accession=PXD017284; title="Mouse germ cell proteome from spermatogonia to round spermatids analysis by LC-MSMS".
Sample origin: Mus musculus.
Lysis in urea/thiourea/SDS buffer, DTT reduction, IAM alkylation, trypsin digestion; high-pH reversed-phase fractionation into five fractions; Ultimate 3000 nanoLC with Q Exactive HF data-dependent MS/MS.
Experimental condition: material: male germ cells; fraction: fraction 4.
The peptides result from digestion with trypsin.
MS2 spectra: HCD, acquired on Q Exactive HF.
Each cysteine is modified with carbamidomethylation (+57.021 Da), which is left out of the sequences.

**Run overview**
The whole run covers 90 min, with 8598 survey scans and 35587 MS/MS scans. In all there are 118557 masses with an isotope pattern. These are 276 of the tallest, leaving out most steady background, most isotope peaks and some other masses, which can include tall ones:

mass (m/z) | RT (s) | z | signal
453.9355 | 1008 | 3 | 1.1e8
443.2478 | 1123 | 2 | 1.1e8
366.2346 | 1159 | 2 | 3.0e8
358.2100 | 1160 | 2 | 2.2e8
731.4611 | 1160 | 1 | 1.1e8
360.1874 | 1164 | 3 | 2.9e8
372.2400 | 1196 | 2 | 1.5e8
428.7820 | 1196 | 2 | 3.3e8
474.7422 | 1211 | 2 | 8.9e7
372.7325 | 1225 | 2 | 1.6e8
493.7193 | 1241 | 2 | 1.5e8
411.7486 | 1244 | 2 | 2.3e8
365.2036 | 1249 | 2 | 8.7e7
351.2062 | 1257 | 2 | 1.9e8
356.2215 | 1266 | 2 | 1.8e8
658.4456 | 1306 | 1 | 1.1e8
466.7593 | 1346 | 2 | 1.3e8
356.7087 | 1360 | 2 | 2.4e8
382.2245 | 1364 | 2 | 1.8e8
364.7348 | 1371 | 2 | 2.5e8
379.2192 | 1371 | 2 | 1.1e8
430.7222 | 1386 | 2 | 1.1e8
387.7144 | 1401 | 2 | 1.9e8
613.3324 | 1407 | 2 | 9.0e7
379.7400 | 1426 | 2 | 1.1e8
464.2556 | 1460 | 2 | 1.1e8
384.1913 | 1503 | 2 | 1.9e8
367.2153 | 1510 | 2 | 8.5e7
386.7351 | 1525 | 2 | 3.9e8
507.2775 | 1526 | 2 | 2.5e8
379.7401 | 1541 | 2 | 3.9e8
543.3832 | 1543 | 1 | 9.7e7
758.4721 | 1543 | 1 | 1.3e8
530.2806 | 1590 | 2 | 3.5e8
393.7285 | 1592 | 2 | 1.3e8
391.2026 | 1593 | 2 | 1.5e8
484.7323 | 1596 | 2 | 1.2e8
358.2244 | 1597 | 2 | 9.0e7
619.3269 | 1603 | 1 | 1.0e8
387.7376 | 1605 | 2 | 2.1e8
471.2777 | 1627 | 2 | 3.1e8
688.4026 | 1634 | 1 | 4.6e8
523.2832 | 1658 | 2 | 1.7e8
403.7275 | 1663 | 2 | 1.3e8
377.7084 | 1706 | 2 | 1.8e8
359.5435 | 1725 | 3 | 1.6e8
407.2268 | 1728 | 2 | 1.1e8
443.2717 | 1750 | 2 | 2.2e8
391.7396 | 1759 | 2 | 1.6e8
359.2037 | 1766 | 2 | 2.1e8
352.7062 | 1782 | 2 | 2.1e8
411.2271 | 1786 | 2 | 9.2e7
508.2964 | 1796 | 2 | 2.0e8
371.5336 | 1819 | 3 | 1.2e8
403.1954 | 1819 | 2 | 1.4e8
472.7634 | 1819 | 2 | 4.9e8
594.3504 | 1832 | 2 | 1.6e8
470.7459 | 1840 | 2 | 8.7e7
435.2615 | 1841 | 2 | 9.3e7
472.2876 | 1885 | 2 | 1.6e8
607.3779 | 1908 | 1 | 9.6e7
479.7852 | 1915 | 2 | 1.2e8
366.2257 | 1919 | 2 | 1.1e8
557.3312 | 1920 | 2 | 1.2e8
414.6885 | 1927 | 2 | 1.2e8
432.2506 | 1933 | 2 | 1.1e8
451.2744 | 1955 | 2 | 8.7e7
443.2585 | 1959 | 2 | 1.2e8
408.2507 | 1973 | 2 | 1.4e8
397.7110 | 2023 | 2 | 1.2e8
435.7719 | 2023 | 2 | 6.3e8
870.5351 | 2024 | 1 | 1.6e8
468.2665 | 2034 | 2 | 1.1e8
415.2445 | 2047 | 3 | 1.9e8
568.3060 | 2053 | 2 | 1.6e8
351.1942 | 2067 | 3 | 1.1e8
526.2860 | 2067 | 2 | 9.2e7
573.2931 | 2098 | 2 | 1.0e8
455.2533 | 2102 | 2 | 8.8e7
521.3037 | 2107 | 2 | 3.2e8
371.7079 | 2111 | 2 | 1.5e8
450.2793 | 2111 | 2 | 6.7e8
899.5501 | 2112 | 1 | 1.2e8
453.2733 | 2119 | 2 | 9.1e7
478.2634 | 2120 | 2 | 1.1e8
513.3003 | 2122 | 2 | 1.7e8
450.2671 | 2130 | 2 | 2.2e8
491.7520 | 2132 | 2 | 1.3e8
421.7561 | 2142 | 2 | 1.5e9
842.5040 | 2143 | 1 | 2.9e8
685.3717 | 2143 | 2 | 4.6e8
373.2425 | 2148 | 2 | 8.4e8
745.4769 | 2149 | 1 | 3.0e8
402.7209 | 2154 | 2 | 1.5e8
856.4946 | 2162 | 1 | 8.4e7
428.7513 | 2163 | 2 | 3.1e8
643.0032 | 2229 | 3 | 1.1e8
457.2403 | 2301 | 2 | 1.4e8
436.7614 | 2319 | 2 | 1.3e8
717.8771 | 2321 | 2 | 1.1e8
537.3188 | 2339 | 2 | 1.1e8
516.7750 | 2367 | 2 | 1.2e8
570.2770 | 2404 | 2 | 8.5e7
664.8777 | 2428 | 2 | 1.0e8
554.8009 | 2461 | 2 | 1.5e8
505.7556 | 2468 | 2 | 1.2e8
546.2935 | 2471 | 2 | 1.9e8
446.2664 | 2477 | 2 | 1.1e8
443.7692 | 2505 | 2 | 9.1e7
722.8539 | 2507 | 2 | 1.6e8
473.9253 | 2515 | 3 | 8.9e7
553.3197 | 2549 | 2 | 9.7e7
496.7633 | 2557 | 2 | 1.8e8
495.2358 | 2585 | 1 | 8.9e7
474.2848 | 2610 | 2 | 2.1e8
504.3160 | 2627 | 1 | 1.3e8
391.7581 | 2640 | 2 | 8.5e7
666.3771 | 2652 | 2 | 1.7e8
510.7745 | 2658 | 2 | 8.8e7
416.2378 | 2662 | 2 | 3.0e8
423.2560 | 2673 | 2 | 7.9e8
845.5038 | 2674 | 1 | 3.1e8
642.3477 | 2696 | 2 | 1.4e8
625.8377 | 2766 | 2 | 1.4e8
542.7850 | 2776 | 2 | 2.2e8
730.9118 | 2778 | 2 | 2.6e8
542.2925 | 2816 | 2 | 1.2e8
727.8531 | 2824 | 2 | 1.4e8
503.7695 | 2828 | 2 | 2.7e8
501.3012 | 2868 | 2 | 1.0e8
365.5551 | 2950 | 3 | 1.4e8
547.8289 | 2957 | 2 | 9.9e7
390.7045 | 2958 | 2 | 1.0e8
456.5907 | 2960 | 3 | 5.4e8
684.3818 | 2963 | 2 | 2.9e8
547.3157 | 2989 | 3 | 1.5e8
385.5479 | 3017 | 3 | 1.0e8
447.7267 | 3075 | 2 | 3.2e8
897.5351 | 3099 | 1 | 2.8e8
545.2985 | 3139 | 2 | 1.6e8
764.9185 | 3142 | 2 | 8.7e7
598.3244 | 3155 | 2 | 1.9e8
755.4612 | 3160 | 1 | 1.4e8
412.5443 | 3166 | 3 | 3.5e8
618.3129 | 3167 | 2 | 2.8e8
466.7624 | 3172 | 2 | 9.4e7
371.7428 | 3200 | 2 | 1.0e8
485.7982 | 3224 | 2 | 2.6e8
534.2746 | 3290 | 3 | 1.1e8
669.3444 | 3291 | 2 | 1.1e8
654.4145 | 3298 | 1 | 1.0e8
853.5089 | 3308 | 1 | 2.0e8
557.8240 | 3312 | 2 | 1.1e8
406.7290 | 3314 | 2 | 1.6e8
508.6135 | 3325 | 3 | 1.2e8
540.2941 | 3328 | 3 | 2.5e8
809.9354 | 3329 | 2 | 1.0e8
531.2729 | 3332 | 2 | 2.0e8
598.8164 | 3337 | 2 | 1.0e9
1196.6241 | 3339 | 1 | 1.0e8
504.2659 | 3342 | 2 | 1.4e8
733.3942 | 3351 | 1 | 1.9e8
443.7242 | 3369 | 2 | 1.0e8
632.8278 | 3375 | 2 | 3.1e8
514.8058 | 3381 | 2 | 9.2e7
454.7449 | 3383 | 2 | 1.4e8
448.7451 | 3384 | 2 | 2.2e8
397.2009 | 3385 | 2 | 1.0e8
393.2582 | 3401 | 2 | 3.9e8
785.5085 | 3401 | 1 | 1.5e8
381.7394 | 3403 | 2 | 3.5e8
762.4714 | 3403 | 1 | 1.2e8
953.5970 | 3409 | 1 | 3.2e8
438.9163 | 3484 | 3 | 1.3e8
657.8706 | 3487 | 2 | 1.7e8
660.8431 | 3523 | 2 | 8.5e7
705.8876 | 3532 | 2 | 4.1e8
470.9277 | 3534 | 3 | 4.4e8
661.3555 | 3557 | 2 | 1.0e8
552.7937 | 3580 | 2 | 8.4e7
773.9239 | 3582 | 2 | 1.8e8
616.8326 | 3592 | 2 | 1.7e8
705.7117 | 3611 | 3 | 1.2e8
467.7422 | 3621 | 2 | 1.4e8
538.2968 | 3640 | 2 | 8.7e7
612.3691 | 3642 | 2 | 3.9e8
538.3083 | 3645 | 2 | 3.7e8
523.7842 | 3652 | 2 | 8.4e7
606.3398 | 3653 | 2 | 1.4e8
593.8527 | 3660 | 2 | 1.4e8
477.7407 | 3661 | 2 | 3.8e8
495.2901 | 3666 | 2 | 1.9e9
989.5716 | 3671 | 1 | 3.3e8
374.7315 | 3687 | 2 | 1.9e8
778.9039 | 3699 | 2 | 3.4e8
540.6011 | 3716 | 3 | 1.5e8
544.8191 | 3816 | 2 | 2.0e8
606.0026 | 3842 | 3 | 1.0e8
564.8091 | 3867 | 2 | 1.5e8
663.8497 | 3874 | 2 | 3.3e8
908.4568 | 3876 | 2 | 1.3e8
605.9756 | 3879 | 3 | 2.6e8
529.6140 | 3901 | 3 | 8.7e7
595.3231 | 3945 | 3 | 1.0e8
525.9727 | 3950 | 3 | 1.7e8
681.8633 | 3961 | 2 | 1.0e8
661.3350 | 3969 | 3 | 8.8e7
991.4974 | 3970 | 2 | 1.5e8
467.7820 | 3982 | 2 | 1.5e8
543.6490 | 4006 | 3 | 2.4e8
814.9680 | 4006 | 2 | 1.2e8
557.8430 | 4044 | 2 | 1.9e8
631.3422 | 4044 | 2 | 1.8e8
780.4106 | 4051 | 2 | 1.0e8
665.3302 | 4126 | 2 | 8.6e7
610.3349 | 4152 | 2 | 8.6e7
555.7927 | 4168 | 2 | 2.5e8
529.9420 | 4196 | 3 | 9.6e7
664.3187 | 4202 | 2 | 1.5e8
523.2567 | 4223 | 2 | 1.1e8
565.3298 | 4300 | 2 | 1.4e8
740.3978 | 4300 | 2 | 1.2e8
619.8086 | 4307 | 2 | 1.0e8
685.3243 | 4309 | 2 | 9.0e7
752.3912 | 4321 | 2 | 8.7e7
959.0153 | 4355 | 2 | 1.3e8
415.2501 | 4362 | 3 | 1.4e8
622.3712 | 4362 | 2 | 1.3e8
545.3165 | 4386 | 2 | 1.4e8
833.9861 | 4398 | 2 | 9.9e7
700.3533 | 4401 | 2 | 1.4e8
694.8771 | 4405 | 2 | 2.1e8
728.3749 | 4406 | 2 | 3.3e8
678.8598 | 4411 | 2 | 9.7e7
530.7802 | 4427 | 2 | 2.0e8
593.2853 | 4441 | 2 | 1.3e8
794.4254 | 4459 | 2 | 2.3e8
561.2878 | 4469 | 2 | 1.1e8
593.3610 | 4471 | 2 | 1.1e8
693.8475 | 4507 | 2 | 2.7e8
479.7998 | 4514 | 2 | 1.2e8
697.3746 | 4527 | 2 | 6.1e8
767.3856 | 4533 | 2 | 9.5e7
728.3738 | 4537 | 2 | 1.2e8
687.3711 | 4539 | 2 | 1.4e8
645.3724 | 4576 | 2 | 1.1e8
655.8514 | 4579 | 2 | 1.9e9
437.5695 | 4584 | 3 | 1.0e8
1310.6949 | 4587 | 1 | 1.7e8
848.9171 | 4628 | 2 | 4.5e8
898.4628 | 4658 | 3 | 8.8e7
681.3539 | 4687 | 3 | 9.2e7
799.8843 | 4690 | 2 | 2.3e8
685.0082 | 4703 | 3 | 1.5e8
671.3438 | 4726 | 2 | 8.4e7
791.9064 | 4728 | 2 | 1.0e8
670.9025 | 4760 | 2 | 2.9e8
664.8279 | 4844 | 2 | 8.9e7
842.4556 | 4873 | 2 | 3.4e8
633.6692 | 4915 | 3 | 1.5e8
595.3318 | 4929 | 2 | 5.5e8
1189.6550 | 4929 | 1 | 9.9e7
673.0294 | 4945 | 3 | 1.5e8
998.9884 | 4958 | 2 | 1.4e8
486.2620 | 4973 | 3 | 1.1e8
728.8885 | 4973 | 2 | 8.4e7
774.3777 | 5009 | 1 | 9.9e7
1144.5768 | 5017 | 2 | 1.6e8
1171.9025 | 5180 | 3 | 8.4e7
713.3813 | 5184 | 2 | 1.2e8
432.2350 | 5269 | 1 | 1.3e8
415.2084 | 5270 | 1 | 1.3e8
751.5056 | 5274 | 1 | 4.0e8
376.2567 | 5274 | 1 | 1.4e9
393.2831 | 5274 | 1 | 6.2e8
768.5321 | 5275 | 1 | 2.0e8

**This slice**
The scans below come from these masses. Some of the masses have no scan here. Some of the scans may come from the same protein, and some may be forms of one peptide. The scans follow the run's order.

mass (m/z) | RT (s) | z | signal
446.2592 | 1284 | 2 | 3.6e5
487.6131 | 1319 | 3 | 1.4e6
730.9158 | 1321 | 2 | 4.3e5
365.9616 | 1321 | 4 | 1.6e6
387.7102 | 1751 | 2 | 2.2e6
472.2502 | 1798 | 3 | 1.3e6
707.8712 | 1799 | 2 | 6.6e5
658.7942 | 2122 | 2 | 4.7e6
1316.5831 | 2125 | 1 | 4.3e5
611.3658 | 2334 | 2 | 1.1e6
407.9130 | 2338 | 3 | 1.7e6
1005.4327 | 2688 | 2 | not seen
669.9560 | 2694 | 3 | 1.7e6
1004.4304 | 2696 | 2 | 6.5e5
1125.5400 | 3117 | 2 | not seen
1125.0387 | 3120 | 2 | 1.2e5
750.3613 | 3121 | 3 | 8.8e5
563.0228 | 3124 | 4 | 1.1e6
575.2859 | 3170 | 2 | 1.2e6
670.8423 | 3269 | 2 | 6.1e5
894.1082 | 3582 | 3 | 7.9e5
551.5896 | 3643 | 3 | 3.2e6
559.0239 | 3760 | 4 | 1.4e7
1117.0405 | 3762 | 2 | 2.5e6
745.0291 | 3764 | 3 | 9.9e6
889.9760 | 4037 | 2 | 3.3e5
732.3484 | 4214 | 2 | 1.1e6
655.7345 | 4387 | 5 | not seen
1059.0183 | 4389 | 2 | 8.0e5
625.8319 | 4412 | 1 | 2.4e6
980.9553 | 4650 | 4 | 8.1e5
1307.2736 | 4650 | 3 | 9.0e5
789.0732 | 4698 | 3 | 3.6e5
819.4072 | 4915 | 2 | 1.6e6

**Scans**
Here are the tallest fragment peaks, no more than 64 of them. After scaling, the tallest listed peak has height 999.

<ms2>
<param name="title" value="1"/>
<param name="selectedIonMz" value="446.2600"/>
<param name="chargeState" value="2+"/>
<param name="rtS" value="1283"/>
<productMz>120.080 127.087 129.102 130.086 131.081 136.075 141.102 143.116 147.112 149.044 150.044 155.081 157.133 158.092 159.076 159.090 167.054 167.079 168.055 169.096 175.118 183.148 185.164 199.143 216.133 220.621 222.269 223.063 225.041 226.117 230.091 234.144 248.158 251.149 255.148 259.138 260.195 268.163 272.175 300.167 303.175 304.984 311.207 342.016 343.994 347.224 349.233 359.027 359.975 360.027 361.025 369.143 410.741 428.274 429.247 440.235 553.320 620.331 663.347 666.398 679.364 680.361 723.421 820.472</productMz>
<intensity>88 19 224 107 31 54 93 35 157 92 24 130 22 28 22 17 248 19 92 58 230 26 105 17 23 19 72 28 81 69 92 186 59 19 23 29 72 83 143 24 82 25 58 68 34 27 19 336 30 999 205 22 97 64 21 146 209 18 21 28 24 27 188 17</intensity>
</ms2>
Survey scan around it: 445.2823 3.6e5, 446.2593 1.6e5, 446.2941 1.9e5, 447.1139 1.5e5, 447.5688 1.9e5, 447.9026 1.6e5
Peak labels: 175.118 y1, 303.175 y3, 440.235 y4, 220.621 y4++, 553.320 y5, 666.398 y6, 723.421 y7, 820.472 y8, 410.741 y8++, 169.096 b2, 226.117 b3, 158.092 y1-NH3, 141.102 a2, 268.163 internal PGI
ID: APGILHGAR (confidence 0.99)
From: Integrator complex assembly factor WDR73 (Wdr73, Q9CWR1)

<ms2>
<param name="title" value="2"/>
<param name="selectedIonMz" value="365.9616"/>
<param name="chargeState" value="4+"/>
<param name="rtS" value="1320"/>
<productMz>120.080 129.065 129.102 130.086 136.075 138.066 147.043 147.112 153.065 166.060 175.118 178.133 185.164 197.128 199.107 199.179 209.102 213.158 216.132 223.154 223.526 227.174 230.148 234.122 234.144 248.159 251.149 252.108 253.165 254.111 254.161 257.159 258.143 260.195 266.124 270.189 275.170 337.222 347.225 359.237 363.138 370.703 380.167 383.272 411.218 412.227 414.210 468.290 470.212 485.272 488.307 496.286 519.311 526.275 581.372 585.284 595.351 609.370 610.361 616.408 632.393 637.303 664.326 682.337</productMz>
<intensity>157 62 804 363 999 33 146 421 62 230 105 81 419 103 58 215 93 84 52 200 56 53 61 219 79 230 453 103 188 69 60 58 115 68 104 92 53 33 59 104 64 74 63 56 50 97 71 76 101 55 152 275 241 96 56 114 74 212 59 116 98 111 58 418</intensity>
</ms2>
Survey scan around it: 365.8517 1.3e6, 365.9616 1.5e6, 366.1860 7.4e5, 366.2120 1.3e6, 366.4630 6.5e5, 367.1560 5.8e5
Peak labels: 147.112 y1, 275.170 y2, 412.227 y3, 526.275 y4, 213.158 b2, 468.290 b8++, 129.102 y1-H2O, 130.086 y1-NH3, 257.159 y2-H2O, 258.143 y2-NH3, 637.303 y5-NH3, 185.164 a2
ID: VLIRPEVQNHQK (confidence 0.90)
From: Pleckstrin homology domain containing, family A member 5 (Plekha5, E9Q6H8)

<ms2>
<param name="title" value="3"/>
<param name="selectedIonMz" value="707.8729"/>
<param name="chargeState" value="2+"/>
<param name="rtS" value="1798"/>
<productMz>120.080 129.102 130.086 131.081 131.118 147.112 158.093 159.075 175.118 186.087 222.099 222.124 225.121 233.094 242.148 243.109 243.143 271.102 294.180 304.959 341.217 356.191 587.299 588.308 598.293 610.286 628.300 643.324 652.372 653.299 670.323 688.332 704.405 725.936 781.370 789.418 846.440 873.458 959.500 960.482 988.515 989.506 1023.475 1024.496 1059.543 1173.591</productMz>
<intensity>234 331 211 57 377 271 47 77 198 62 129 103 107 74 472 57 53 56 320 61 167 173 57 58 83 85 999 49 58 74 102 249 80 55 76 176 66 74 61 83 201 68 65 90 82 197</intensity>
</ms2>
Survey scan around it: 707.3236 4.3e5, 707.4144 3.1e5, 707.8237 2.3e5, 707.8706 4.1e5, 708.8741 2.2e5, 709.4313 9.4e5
Peak labels: 147.112 y1, 294.180 y2, 789.418 y7, 988.515 y9, 1059.543 y10, 1173.591 y11, 587.299 y11++, 242.148 b2, 356.191 b3, 129.102 y1-H2O, 130.086 y1-NH3, 225.121 b2-NH3, 120.080 imm F
ID: LQNAAQHSGTLFK (confidence 0.99)
From: Ras association (RalGDS/AF-6) and pleckstrin homology domains 1 (Raph1, F2Z3U3)

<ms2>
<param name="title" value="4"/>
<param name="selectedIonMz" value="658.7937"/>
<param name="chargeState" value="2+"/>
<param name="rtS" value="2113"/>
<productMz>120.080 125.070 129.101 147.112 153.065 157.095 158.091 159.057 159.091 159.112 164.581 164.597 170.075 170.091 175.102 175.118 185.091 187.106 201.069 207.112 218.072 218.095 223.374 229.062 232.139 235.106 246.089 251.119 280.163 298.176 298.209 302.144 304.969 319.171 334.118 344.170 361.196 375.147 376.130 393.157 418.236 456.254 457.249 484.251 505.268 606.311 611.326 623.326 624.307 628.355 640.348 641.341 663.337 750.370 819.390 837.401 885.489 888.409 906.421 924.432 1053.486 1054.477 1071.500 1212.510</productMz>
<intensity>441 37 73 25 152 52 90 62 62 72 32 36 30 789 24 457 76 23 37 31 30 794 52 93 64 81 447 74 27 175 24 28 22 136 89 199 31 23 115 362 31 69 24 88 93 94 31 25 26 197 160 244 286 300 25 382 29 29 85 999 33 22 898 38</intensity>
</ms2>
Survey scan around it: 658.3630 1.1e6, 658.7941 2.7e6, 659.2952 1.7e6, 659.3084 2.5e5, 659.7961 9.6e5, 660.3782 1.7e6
Peak labels: 175.118 y1, 232.139 y2, 319.171 y3, 418.236 y4, 505.268 y5, 606.311 y6, 663.337 y7, 750.370 y8, 837.401 y9, 924.432 y10, 1071.500 y11, 246.089 b2, 393.157 b3, 158.091 y1-NH3, 302.144 y3-NH3, 819.390 y9-H2O, 906.421 y10-H2O, 1053.486 y11-H2O, 1054.477 y11-NH3, 229.062 b2-NH3, 375.147 b3-H2O, 376.130 b3-NH3, 218.095 a2, 159.112 internal SV-CO, 187.106 internal SV, 207.112 internal FS-CO, 235.106 internal FS, 120.080 imm F
ID: NMFSSSGTSVSGR (confidence 0.99)
From: Nuclear pore complex protein Nup153 (Nup153, E9Q3G8)

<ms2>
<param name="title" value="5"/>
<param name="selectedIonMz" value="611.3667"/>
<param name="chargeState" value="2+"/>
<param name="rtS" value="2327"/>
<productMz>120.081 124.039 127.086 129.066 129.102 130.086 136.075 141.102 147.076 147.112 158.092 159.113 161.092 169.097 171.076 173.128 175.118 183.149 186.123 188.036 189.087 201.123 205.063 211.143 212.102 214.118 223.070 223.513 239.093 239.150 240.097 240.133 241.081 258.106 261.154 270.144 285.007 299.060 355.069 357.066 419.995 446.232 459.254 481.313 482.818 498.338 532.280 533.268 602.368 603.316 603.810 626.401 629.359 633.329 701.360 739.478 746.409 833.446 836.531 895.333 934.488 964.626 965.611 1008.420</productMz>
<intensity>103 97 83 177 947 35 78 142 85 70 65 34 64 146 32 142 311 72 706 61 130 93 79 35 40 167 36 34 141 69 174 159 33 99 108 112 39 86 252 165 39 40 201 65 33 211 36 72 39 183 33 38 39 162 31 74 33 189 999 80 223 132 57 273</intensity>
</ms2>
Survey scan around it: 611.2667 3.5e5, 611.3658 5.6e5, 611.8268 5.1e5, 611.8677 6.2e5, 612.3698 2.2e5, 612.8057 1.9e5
Peak labels: 175.118 y1, 498.338 y4, 626.401 y5, 739.478 y6, 836.531 y7, 964.626 y8, 482.818 y8++, 258.106 b2, 158.092 y1-NH3, 481.313 y4-NH3, 240.097 b2-H2O, 241.081 b2-NH3, 459.254 b8-NH3++, 602.368 p-H2O++
ID: EQKPLQPLLR (confidence 0.99)
From: Tensin-3 (Tns3, Q5SSZ5)

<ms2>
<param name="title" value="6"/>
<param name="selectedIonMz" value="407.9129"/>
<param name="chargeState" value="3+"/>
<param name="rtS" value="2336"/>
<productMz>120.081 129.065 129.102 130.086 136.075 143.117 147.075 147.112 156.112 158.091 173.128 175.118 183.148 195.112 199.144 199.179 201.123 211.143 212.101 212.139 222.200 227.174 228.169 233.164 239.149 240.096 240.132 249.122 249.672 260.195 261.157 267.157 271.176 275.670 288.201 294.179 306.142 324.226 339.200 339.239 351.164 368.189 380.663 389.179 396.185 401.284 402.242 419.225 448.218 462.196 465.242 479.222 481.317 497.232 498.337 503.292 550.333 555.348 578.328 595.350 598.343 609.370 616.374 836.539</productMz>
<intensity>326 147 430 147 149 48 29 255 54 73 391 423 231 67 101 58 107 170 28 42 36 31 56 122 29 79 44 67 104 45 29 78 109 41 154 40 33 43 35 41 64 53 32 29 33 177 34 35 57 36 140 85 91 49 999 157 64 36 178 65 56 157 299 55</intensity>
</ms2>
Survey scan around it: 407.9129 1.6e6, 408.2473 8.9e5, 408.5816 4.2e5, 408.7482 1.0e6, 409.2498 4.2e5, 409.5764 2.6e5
The same neutral mass as scan 5, in a different charge state and at about the same time. Recurring here: scan 5's y1, y4 and y7.
Peak labels: 175.118 y1, 288.201 y2, 401.284 y3, 498.337 y4, 249.672 y4++, 836.539 y7, 158.091 y1-NH3, 271.176 y2-NH3, 609.370 y5-NH3, 240.096 b2-H2O, 368.189 b3-H2O, 465.242 b4-H2O, 578.328 b5-H2O, 402.242 p-NH3+++, 324.226 internal PLL, 339.200 internal PLQ, 339.239 internal KPL
ID: EQKPLQPLLR (confidence 0.99)
From: Tensin-3 (Tns3, Q5SSZ5)

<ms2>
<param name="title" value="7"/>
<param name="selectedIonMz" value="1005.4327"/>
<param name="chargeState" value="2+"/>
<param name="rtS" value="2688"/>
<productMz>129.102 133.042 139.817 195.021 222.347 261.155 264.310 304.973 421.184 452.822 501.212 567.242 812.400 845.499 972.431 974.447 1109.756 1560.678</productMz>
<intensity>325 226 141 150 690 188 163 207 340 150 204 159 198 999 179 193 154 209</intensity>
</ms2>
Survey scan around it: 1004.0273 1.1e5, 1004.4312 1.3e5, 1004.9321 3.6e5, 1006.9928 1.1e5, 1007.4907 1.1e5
Peak labels: 261.155 y2, 421.184 y3, 812.400 b7, 972.431 b8, 129.102 y1-H2O, 133.042 imm C(cam)
ID: RPVGSWECPVCCVCNK as its M+2 isotope (confidence 0.90)
From: Nuclear pore complex protein Nup153 (Nup153, E9Q3G8)

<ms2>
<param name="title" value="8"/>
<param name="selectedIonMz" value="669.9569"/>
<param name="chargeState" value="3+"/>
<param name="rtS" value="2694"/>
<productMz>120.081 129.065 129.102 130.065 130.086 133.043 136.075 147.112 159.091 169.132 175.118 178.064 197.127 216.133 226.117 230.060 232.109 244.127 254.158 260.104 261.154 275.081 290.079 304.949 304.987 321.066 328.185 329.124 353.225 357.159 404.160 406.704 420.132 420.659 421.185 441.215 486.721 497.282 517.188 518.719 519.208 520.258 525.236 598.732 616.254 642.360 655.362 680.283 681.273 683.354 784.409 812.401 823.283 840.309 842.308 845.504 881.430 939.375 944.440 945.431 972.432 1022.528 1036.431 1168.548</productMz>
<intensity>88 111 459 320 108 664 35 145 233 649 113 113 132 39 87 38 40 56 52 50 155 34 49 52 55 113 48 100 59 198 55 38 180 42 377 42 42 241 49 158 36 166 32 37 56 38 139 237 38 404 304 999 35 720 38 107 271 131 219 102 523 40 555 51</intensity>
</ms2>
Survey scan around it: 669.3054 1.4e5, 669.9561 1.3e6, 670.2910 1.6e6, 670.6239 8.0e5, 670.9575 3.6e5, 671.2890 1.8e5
Peak labels: 147.112 y1, 261.154 y2, 421.185 y3, 520.258 y4, 680.283 y5, 840.309 y6, 420.659 y6++, 939.375 y7, 1036.431 y8, 518.719 y8++, 598.732 y9++, 254.158 b2, 353.225 b3, 497.282 b5, 683.354 b6, 812.401 b7, 406.704 b7++, 972.432 b8, 486.721 b8++, 1168.548 b10, 129.102 y1-H2O, 130.086 y1-NH3, 244.127 y2-NH3, 404.160 y3-NH3, 823.283 y6-NH3, 655.362 a6, 784.409 a7, 944.440 a8, 169.132 internal PV-CO, 197.127 internal PV, 232.109 internal VC-CO, 260.104 internal VC, 275.081 internal CN, 290.079 internal EC, 321.066 internal CC, 357.159 internal CPV, 420.132 internal VCC, 517.188 internal CPVC, 616.254 internal PVCCV, 133.043 imm C(cam), 159.091 imm W
ID: RPVGSWECPVCCVCNK (confidence 0.99)
From: Nuclear pore complex protein Nup153 (Nup153, E9Q3G8)

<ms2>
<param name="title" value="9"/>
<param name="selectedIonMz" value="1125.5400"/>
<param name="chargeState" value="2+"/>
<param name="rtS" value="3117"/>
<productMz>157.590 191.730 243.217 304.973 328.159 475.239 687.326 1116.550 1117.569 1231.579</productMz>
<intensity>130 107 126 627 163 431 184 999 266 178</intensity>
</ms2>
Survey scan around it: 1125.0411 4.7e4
Peak labels: 475.239 y3, 687.326 y5, 1116.550 y9, 1231.579 y10, 328.159 b3
ID: QAQYLGM[Oxidation]PIN[Deamidated]GPFKPDHYR as its M+1 isotope (confidence 0.55); or another sequence or form (confidence 0.45)
From: Adenosylhomocysteinase (Ahcy, P50247), if the peptide is right

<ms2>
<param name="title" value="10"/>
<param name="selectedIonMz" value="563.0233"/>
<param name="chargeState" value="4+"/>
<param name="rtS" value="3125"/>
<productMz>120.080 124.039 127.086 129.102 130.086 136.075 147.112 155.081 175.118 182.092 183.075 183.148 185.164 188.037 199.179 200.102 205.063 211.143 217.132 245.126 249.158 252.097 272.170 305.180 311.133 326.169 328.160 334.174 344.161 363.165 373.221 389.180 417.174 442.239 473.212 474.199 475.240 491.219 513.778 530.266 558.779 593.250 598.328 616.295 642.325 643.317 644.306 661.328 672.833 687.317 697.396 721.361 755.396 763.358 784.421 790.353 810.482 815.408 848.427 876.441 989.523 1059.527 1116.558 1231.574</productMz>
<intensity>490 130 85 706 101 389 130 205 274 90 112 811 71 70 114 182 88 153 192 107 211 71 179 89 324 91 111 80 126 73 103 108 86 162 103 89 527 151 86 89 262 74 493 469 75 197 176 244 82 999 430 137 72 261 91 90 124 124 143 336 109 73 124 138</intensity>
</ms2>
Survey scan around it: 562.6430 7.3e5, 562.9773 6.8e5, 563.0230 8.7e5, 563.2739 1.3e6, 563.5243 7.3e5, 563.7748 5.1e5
Peak labels: 175.118 y1, 475.240 y3, 687.317 y5, 344.161 y5++, 815.408 y6, 1059.527 y8, 530.266 y8++, 1116.558 y9, 558.779 y9++, 1231.574 y10, 616.295 y10++, 672.833 y11++, 721.361 y12++, 200.102 b2, 328.160 b3, 491.219 b4, 661.328 b6, 182.092 b2-H2O, 183.075 b2-NH3, 311.133 b3-NH3, 473.212 b4-H2O, 474.199 b4-NH3, 643.317 b6-H2O, 644.306 b6-NH3, 790.353 b7-H2O, 127.086 internal GP-CO, 155.081 internal GP, 183.148 internal PI-CO, 205.063 internal GM[Oxidation], 211.143 internal PI, 217.132 internal PF-CO, 245.126 internal PF, 326.169 internal PIN[Deamidated], 334.174 internal YLG, 363.165 internal AQY, 373.221 internal PFK, 417.174 internal N[Deamidated]GPF, 120.080 imm F, 136.075 imm Y
ID: QAQYLGM[Oxidation]PIN[Deamidated]GPFKPDHYR (confidence 0.99)
From: Adenosylhomocysteinase (Ahcy, P50247)

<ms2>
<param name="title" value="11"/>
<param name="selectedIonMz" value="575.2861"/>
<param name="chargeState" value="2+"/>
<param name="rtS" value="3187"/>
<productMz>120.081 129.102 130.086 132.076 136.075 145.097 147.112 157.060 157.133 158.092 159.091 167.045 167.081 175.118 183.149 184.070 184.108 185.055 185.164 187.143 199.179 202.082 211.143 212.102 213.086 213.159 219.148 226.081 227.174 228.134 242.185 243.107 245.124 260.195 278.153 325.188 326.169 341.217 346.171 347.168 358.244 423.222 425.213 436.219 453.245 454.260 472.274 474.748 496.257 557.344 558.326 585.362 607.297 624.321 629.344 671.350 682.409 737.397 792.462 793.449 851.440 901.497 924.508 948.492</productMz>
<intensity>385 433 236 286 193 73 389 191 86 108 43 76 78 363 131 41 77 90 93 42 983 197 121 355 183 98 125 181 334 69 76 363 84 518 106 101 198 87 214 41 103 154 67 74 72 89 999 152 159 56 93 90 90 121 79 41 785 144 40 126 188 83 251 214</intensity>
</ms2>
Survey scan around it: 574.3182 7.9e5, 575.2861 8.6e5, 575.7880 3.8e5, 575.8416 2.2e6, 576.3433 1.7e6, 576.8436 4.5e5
Peak labels: 147.112 y1, 278.153 y2, 496.257 y4, 624.321 y5, 737.397 y6, 851.440 y7, 948.492 y8, 474.748 y8++, 202.082 b2, 129.102 y1-H2O, 130.086 y1-NH3, 184.070 b2-H2O, 185.055 b2-NH3, 325.188 internal PNI, 347.168 internal QAF, 453.245 internal PNIQ, 671.350 internal PNIQAF, 120.081 imm F
ID: SNPNIQAFMK (confidence 0.99)
From: Beta-hexosaminidase subunit alpha (Hexa, P29416)
Likely also present: LINQPLPDLK [z=2] - 227.174 b2, 260.195 y2, 341.217 b3, 472.274 y4, 585.362 y5, 682.409 y6, 924.508 y8

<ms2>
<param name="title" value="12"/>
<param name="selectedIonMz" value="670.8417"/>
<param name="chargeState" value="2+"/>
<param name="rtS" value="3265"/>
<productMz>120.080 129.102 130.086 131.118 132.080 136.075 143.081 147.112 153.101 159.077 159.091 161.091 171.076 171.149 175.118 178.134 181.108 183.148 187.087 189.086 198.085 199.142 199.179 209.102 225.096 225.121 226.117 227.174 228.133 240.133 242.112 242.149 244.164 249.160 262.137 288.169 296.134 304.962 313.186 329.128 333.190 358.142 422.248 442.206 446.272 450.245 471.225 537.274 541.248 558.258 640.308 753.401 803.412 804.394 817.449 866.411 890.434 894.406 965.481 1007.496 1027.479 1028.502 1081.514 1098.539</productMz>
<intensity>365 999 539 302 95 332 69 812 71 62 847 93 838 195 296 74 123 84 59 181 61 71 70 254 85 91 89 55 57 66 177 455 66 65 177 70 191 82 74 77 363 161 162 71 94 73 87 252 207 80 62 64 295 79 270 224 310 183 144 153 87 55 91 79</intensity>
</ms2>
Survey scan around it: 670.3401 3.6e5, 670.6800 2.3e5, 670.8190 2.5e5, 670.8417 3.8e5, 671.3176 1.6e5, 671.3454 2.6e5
Peak labels: 147.112 y1, 333.190 y2, 446.272 y3, 803.412 y6, 890.434 y7, 1098.539 y9, 242.149 b2, 313.186 b3, 450.245 b4, 537.274 b5, 894.406 b8, 1007.496 b9, 129.102 y1-H2O, 130.086 y1-NH3, 1081.514 y9-NH3, 225.121 b2-NH3, 422.248 a4, 866.411 a8, 296.134 internal AHS, 358.142 internal PME, 471.225 internal PMEL, 159.091 imm W
ID: LQAHSPMELWK as its M+1 isotope (confidence 0.99)
From: Cytoplasmic dynein 2 light intermediate chain 1 (Dync2li1, Q8K0T2)

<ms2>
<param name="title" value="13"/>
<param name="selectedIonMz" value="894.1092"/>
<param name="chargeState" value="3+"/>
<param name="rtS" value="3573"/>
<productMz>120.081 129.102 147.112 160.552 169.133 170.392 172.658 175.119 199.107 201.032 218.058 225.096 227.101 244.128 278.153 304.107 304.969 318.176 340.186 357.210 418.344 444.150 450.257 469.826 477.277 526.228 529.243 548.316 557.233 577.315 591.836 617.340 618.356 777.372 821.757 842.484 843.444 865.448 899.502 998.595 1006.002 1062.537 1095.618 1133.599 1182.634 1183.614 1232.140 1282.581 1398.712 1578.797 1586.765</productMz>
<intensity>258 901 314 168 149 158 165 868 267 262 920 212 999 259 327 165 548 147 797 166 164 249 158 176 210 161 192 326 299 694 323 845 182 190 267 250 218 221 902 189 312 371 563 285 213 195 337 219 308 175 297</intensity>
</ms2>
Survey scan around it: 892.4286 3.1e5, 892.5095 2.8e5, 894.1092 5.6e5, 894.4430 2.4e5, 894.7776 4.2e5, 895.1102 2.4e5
Peak labels: 175.119 y1, 617.340 y5, 842.484 y7, 899.502 y8, 450.257 y8++, 998.595 y9, 1095.618 y10, 548.316 y10++, 1182.634 y11, 591.836 y11++, 1398.712 y13, 1586.765 y15, 843.444 y16++, 1006.002 y19++, 1062.537 y20++, 1183.614 y22++, 1232.140 y23++, 821.757 y23+++, 218.058 b2, 444.150 b4, 557.233 b5, 1282.581 b12, 529.243 a5, 199.107 internal PT, 225.096 internal SH, 227.101 internal PE, 340.186 internal PEI
ID: GCPEIISHTVGMSESPVGPKPTMLR (confidence 0.99)
From: Tensin-3 (Tns3, Q5SSZ5)

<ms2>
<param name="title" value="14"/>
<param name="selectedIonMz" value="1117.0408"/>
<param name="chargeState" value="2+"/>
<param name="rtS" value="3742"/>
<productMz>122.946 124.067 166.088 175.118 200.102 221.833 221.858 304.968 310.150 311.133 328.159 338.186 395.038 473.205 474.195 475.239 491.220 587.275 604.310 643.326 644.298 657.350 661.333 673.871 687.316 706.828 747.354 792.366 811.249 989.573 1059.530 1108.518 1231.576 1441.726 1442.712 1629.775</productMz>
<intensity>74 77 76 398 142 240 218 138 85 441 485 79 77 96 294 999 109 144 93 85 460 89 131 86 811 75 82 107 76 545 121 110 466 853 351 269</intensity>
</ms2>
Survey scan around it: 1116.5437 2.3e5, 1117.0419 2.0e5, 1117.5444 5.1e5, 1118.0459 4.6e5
Compared with scan 10, this peptide measures about 16.00 Da lighter. Shared peaks include that scan's b3, b4, b6, y1, y3, y5, y8 and y10.
Peak labels: 175.118 y1, 338.186 y2, 475.239 y3, 687.316 y5, 1059.530 y8, 1231.576 y10, 1441.726 y12, 1629.775 y14, 200.102 b2, 328.159 b3, 491.220 b4, 604.310 b5, 661.333 b6, 792.366 b7, 310.150 b3-H2O, 311.133 b3-NH3, 473.205 b4-H2O, 474.195 b4-NH3, 587.275 b5-NH3, 643.326 b6-H2O, 644.298 b6-NH3, 1108.518 p-NH3++
ID: QAQYLGMPIN[Deamidated]GPFKPDHYR (confidence 0.85); or another sequence or form (confidence 0.15)
From: Adenosylhomocysteinase (Ahcy, P50247)

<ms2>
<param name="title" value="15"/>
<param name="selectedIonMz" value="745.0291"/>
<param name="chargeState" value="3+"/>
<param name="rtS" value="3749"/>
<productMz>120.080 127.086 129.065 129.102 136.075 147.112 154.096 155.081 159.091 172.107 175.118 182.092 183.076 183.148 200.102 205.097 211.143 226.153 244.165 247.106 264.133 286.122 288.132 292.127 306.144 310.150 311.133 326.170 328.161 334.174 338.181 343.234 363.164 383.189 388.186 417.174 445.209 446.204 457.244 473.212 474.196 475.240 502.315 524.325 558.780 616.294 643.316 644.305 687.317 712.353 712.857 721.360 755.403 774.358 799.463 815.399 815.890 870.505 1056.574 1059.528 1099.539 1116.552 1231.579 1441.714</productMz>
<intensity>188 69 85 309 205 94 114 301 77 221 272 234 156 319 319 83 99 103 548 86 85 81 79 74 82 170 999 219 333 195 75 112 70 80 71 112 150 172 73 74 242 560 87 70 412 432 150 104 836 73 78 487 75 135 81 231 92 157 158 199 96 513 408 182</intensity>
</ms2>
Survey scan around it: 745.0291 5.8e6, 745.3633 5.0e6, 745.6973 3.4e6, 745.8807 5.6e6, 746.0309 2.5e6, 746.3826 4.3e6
Same neutral mass as scan 14, at another charge and at about the same time. Shared peaks include scan 14's b3, y1, y2, y3, y5, y8, y10 and y12.
Peak labels: 175.118 y1, 338.181 y2, 475.240 y3, 687.317 y5, 1059.528 y8, 1116.552 y9, 558.780 y9++, 1231.579 y10, 616.294 y10++, 1441.714 y12, 721.360 y12++, 815.399 y14++, 200.102 b2, 328.161 b3, 712.353 y12-H2O++, 182.092 b2-H2O, 183.076 b2-NH3, 310.150 b3-H2O, 311.133 b3-NH3, 473.212 b4-H2O, 474.196 b4-NH3, 643.316 b6-H2O, 644.305 b6-NH3, 774.358 b7-H2O, 172.107 a2, 127.086 internal GP-CO, 155.081 internal GP, 183.148 internal PI-CO, 211.143 internal PI, 226.153 internal KP, 264.133 internal QY-CO, 286.122 internal GMP, 292.127 internal QY, 326.170 internal PIN[Deamidated], 334.174 internal YLG, 363.164 internal AQY, 383.189 internal PIN[Deamidated]G, 417.174 internal N[Deamidated]GPF, 120.080 imm F, 136.075 imm Y, 712.857 y12-H2O++ iso1
ID: QAQYLGMPIN[Deamidated]GPFKPDHYR (confidence 0.99)
From: Adenosylhomocysteinase (Ahcy, P50247)

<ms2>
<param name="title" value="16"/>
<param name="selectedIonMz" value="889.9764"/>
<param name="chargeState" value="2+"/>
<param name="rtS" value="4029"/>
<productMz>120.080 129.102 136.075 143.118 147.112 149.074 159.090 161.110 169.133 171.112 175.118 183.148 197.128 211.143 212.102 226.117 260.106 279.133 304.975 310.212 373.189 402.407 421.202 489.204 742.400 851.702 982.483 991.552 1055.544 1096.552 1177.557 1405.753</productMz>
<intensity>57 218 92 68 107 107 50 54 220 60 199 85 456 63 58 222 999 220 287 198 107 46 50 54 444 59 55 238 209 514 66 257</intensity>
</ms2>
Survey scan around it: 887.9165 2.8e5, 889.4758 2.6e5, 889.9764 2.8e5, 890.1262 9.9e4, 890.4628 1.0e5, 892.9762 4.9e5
Peak labels: 147.112 y1, 742.400 y7, 1096.552 y10, 1405.753 y13, 260.106 b2, 373.189 b3, 129.102 y1-H2O, 982.483 y9-NH3, 169.133 internal PV-CO, 183.148 internal IP-CO, 197.128 internal PV, 211.143 internal IP, 226.117 internal PQ, 310.212 internal IPV
ID: MQIPVLPQEPPSNSLK as its M+1 isotope (confidence 0.90)
From: Transcriptional regulator Kaiso (Zbtb33, Q8BN78)

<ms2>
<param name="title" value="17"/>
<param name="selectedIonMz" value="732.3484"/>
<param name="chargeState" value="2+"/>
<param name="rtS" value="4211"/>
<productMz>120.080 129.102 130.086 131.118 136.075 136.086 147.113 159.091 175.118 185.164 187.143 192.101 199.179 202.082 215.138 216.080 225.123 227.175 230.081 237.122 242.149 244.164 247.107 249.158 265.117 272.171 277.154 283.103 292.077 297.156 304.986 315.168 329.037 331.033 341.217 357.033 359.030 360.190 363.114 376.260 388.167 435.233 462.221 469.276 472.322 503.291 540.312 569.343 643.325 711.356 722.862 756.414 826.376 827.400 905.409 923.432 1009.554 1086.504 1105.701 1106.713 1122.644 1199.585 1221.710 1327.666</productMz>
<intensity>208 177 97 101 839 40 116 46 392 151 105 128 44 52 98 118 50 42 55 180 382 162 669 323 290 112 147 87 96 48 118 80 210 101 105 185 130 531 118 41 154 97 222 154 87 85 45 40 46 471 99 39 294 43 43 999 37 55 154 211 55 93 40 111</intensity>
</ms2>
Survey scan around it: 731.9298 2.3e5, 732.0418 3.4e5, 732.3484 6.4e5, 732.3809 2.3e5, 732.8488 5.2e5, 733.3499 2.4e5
Peak labels: 175.118 y1, 711.356 y5, 826.376 y6, 923.432 y7, 462.221 y7++, 1086.504 y8, 1199.585 y9, 265.117 b2, 247.107 b2-H2O, 360.190 b3-H2O, 237.122 a2, 187.143 internal TL-CO, 215.138 internal TL, 249.158 internal LY-CO, 277.154 internal LY, 120.080 imm F, 136.075 imm Y
ID: YTLYPN[Deamidated]NFQFR (confidence 0.98)
From: Beta-hexosaminidase subunit alpha (Hexa, P29416)

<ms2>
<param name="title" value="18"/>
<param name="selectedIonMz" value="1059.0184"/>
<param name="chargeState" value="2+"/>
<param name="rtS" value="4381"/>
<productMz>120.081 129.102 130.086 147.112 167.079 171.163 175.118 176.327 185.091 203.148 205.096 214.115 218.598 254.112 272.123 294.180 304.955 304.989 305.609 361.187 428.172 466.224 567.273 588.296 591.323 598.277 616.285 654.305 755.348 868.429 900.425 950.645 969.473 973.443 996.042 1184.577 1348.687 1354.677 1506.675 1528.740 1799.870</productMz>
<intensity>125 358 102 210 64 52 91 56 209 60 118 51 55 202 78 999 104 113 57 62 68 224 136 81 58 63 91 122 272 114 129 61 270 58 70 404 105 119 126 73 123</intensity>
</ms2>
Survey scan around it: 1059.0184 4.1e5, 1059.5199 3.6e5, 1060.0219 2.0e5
Peak labels: 147.112 y1, 294.180 y2, 466.224 y4, 567.273 y5, 654.305 y6, 755.348 y7, 868.429 y8, 969.473 y9, 1184.577 y11, 1354.677 y13, 1528.740 y15, 1799.870 y18, 900.425 y18++, 205.096 b2, 129.102 y1-H2O, 130.086 y1-NH3, 167.079 internal PS-H2O, 185.091 internal PS, 254.112 internal PSS-H2O, 272.123 internal PSS, 120.081 imm F
ID: FGIPSSSSGLSQTLTSTGN[Deamidated]FK (confidence 0.99)
From: Nuclear pore complex protein Nup153 (Nup153, E9Q3G8)

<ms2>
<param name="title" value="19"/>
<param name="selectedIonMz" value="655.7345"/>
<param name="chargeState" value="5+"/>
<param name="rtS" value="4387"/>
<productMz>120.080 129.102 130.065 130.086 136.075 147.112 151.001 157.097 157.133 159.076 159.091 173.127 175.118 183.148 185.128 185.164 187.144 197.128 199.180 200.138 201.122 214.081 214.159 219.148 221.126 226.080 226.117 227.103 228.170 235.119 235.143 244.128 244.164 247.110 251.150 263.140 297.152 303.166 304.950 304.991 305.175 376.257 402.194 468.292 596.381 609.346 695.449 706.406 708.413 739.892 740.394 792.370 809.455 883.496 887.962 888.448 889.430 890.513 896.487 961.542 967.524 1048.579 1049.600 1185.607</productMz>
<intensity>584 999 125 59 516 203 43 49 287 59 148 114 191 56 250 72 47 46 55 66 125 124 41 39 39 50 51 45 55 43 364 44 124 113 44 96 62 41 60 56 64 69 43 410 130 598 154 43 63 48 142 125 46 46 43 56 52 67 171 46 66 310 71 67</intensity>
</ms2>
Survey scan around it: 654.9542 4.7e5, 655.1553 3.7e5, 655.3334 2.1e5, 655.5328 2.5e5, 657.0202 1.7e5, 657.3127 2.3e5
Peak labels: no assignments
ID: no peptide assigned

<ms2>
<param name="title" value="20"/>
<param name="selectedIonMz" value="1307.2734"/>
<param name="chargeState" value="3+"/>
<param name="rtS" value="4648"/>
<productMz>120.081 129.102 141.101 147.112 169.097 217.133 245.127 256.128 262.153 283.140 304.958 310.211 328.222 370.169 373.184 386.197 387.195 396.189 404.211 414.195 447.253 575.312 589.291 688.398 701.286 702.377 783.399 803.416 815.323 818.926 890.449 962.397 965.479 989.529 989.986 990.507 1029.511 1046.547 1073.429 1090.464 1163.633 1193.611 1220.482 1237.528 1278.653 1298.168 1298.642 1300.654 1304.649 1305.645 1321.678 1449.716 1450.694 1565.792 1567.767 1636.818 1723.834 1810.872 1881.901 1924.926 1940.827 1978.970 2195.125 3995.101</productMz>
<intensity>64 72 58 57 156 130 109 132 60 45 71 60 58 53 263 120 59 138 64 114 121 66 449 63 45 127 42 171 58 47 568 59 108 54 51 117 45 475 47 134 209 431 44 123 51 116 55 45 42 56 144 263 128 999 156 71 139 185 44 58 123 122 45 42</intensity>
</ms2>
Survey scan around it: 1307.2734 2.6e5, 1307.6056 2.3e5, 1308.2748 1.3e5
Peak labels: 147.112 y1, 404.211 y3, 589.291 y5, 702.377 y6, 803.416 y7, 890.449 y8, 989.529 y9, 1046.547 y10, 1193.611 y11, 1321.678 y12, 1565.792 y14, 783.399 y14++, 1636.818 y15, 818.926 y15++, 1723.834 y16, 1810.872 y17, 1881.901 y18, 1978.970 y19, 989.986 y19++, 701.286 b6, 815.323 b7, 962.397 b8, 1090.464 b9, 1237.528 b10, 1940.827 b18, 129.102 y1-H2O, 386.197 y3-H2O, 387.195 y3-NH3, 1029.511 y10-NH3, 1304.649 y12-NH3, 1073.429 b9-NH3, 1220.482 b10-NH3, 141.101 internal PA-CO, 169.097 internal PA, 217.133 internal PF-CO, 245.127 internal PF, 256.128 internal PAS, 283.140 internal NPA, 370.169 internal NPAS, 373.184 internal PFQ, 414.195 internal PASSA, 120.081 imm F, 1305.645 y12-NH3 iso1
ID: NDNKNDNFQFGSSSGLTNPASSAPFQFGVSTLGQQEK as its M+1 isotope (confidence 0.99)
From: Nuclear pore complex protein Nup153 (Nup153, E9Q3G8)

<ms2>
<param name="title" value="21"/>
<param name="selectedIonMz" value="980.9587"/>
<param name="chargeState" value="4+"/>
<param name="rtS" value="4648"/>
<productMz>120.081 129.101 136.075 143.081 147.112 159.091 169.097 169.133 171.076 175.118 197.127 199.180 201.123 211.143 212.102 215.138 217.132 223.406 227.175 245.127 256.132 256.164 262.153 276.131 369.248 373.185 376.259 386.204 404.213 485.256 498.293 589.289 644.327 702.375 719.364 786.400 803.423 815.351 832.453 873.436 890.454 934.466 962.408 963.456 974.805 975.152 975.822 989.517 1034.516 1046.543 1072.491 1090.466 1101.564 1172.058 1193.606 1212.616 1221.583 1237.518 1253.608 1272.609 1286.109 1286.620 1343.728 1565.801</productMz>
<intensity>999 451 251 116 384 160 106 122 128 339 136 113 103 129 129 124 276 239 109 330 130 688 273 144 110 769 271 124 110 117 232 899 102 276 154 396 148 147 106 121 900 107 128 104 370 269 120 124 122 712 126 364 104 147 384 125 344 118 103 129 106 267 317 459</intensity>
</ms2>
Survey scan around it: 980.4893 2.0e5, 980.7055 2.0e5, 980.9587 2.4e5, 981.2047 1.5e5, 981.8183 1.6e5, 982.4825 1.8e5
Peak labels: 147.112 y1, 404.213 y3, 589.289 y5, 702.375 y6, 803.423 y7, 890.454 y8, 989.517 y9, 1046.543 y10, 1193.606 y11, 1565.801 y14, 962.408 b8, 1090.466 b9, 1237.518 b10, 129.101 y1-H2O, 386.204 y3-H2O, 786.400 y7-NH3, 873.436 y8-NH3, 169.097 internal PA, 197.127 internal LT-H2O, 212.102 internal NP, 215.138 internal LT, 217.132 internal PF-CO, 245.127 internal PF, 276.131 internal FQ, 373.185 internal PFQ, 120.081 imm F
ID: NDNKNDNFQFGSSSGLTNPASSAPFQFGVSTLGQQEK as its M+2 isotope (confidence 0.85); or another sequence or form (confidence 0.15)
From: Nuclear pore complex protein Nup153 (Nup153, E9Q3G8)

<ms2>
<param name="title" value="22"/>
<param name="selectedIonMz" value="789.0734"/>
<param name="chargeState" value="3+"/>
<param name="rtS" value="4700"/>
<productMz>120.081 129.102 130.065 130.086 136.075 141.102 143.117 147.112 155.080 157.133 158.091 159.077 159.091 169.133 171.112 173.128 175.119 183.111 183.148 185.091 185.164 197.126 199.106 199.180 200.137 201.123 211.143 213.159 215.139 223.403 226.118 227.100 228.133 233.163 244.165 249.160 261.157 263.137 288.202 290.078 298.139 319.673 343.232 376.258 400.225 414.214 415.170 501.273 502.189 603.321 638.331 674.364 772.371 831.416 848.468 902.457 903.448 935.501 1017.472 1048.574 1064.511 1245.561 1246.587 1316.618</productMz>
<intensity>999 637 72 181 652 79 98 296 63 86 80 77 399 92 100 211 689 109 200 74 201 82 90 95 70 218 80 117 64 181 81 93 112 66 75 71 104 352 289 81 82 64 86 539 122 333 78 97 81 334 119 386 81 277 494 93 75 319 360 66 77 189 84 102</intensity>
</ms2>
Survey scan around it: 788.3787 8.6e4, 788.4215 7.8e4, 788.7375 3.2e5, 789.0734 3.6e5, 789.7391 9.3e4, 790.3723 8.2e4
Peak labels: 175.119 y1, 400.225 y3, 501.273 y4, 638.331 y5, 319.673 y5++, 848.468 y7, 935.501 y8, 1048.574 y9, 674.364 y12++, 603.321 b5, 831.416 b7, 902.457 b8, 1017.472 b9, 1245.561 b11, 1316.618 b12, 158.091 y1-NH3, 120.081 imm F
ID: RGIEFPMADLDALSPIHTPQR as its M+1 isotope (confidence 0.99)
From: TOM1-like protein 2 (Tom1l2, Q5SRX1)

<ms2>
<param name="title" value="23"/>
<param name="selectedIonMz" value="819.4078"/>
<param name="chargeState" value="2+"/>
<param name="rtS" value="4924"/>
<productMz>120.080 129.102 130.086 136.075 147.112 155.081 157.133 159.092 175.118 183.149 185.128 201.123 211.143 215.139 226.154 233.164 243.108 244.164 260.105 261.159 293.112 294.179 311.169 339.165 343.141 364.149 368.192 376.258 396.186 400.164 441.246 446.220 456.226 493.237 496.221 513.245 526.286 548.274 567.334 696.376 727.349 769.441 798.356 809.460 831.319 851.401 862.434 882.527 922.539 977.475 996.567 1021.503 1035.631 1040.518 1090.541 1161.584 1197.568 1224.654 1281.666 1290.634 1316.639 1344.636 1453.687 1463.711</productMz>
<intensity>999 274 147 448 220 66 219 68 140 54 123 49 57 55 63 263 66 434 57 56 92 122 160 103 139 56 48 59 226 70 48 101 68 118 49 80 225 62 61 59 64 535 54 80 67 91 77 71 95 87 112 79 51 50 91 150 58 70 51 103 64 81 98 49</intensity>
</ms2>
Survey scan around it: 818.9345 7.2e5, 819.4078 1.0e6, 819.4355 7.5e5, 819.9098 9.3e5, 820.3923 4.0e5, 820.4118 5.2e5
Peak labels: 147.112 y1, 294.179 y2, 441.246 y3, 977.475 y8, 1090.541 y9, 1161.584 y10, 1290.634 y11, 1453.687 y12, 727.349 y12++, 185.128 b2, 548.274 b5, 798.356 b7, 1197.568 b11, 1344.636 b12, 129.102 y1-H2O, 130.086 y1-NH3, 1021.503 b9-H2O, 157.133 a2, 1316.639 a12, 293.112 internal YE, 364.149 internal YEA, 120.080 imm F, 136.075 imm Y
ID: ALYEALDLQSAFFK + a sodium ion in place of a proton (+21.982 Da) (site open) (confidence 0.90)
From: Farnesyl pyrophosphate synthase (Fdps, Q920E5)

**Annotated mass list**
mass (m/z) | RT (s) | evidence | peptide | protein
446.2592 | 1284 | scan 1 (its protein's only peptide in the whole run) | APGILHGAR | Wdr73 (rests on one peptide)
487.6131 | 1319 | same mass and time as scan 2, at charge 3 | VLIRPEVQNHQK | Plekha5
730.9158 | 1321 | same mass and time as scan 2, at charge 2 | VLIRPEVQNHQK | Plekha5
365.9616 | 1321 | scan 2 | VLIRPEVQNHQK | Plekha5
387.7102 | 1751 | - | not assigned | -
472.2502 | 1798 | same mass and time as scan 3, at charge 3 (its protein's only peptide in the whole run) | LQNAAQHSGTLFK | Raph1 (rests on one peptide)
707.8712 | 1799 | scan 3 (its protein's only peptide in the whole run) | LQNAAQHSGTLFK | Raph1 (rests on one peptide)
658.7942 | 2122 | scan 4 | NMFSSSGTSVSGR | Nup153
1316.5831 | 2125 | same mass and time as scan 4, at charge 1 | NMFSSSGTSVSGR | Nup153
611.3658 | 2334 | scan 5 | EQKPLQPLLR | Tns3
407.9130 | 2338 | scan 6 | EQKPLQPLLR | Tns3
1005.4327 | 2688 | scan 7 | RPVGSWECPVCCVCNK as its M+2 isotope | Nup153
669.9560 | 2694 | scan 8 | RPVGSWECPVCCVCNK | Nup153
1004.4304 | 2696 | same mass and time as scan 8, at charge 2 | RPVGSWECPVCCVCNK | Nup153
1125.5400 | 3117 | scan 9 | QAQYLGM[Oxidation]PIN[Deamidated]GPFKPDHYR as its M+1 isotope (uncertain) | Ahcy, if the peptide is right
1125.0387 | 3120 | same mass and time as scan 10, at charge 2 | QAQYLGM[Oxidation]PIN[Deamidated]GPFKPDHYR | Ahcy
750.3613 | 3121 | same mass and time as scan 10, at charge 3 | QAQYLGM[Oxidation]PIN[Deamidated]GPFKPDHYR | Ahcy
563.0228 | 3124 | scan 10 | QAQYLGM[Oxidation]PIN[Deamidated]GPFKPDHYR | Ahcy
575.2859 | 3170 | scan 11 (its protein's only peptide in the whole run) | SNPNIQAFMK | Hexa (rests on one peptide)
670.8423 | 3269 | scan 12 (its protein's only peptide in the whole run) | LQAHSPMELWK as its M+1 isotope | Dync2li1 (rests on one peptide)
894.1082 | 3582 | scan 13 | GCPEIISHTVGMSESPVGPKPTMLR | Tns3
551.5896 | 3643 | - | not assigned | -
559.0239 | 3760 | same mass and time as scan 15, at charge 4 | QAQYLGMPIN[Deamidated]GPFKPDHYR | Ahcy
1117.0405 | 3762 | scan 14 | QAQYLGMPIN[Deamidated]GPFKPDHYR | Ahcy
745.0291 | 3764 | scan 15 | QAQYLGMPIN[Deamidated]GPFKPDHYR | Ahcy
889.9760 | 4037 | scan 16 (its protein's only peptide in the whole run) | MQIPVLPQEPPSNSLK as its M+1 isotope | Zbtb33 (rests on one peptide)
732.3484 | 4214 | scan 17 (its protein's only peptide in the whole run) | YTLYPN[Deamidated]NFQFR | Hexa (rests on one peptide)
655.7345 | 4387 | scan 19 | not assigned | -
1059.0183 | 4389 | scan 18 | FGIPSSSSGLSQTLTSTGN[Deamidated]FK | Nup153
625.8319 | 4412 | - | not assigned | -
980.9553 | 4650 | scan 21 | NDNKNDNFQFGSSSGLTNPASSAPFQFGVSTLGQQEK as its M+2 isotope | Nup153
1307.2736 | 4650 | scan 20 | NDNKNDNFQFGSSSGLTNPASSAPFQFGVSTLGQQEK as its M+1 isotope | Nup153
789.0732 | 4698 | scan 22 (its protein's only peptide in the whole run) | RGIEFPMADLDALSPIHTPQR as its M+1 isotope | Tom1l2 (rests on one peptide)
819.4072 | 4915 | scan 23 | ALYEALDLQSAFFK + a sodium ion in place of a proton (+21.982 Da) (site open) | Fdps

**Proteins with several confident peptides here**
- Scans 4, 7, 8, 18, 20 and 21: 4 peptides of Nuclear pore complex protein Nup153 (Nup153, E9Q3G8). These scans cover residues 784-799, 894-914, 963-999 and 1440-1452 of its 1462 residues.
- Scans 5, 6 and 13: 2 peptides of Tensin-3 (Tns3, Q5SSZ5). These scans cover residues 559-568 and 880-904 of its 1440 residues.
- Scans 11 and 17: 2 peptides of Beta-hexosaminidase subunit alpha (Hexa, P29416). These scans cover residues 37-47 and 331-340 of its 528 residues.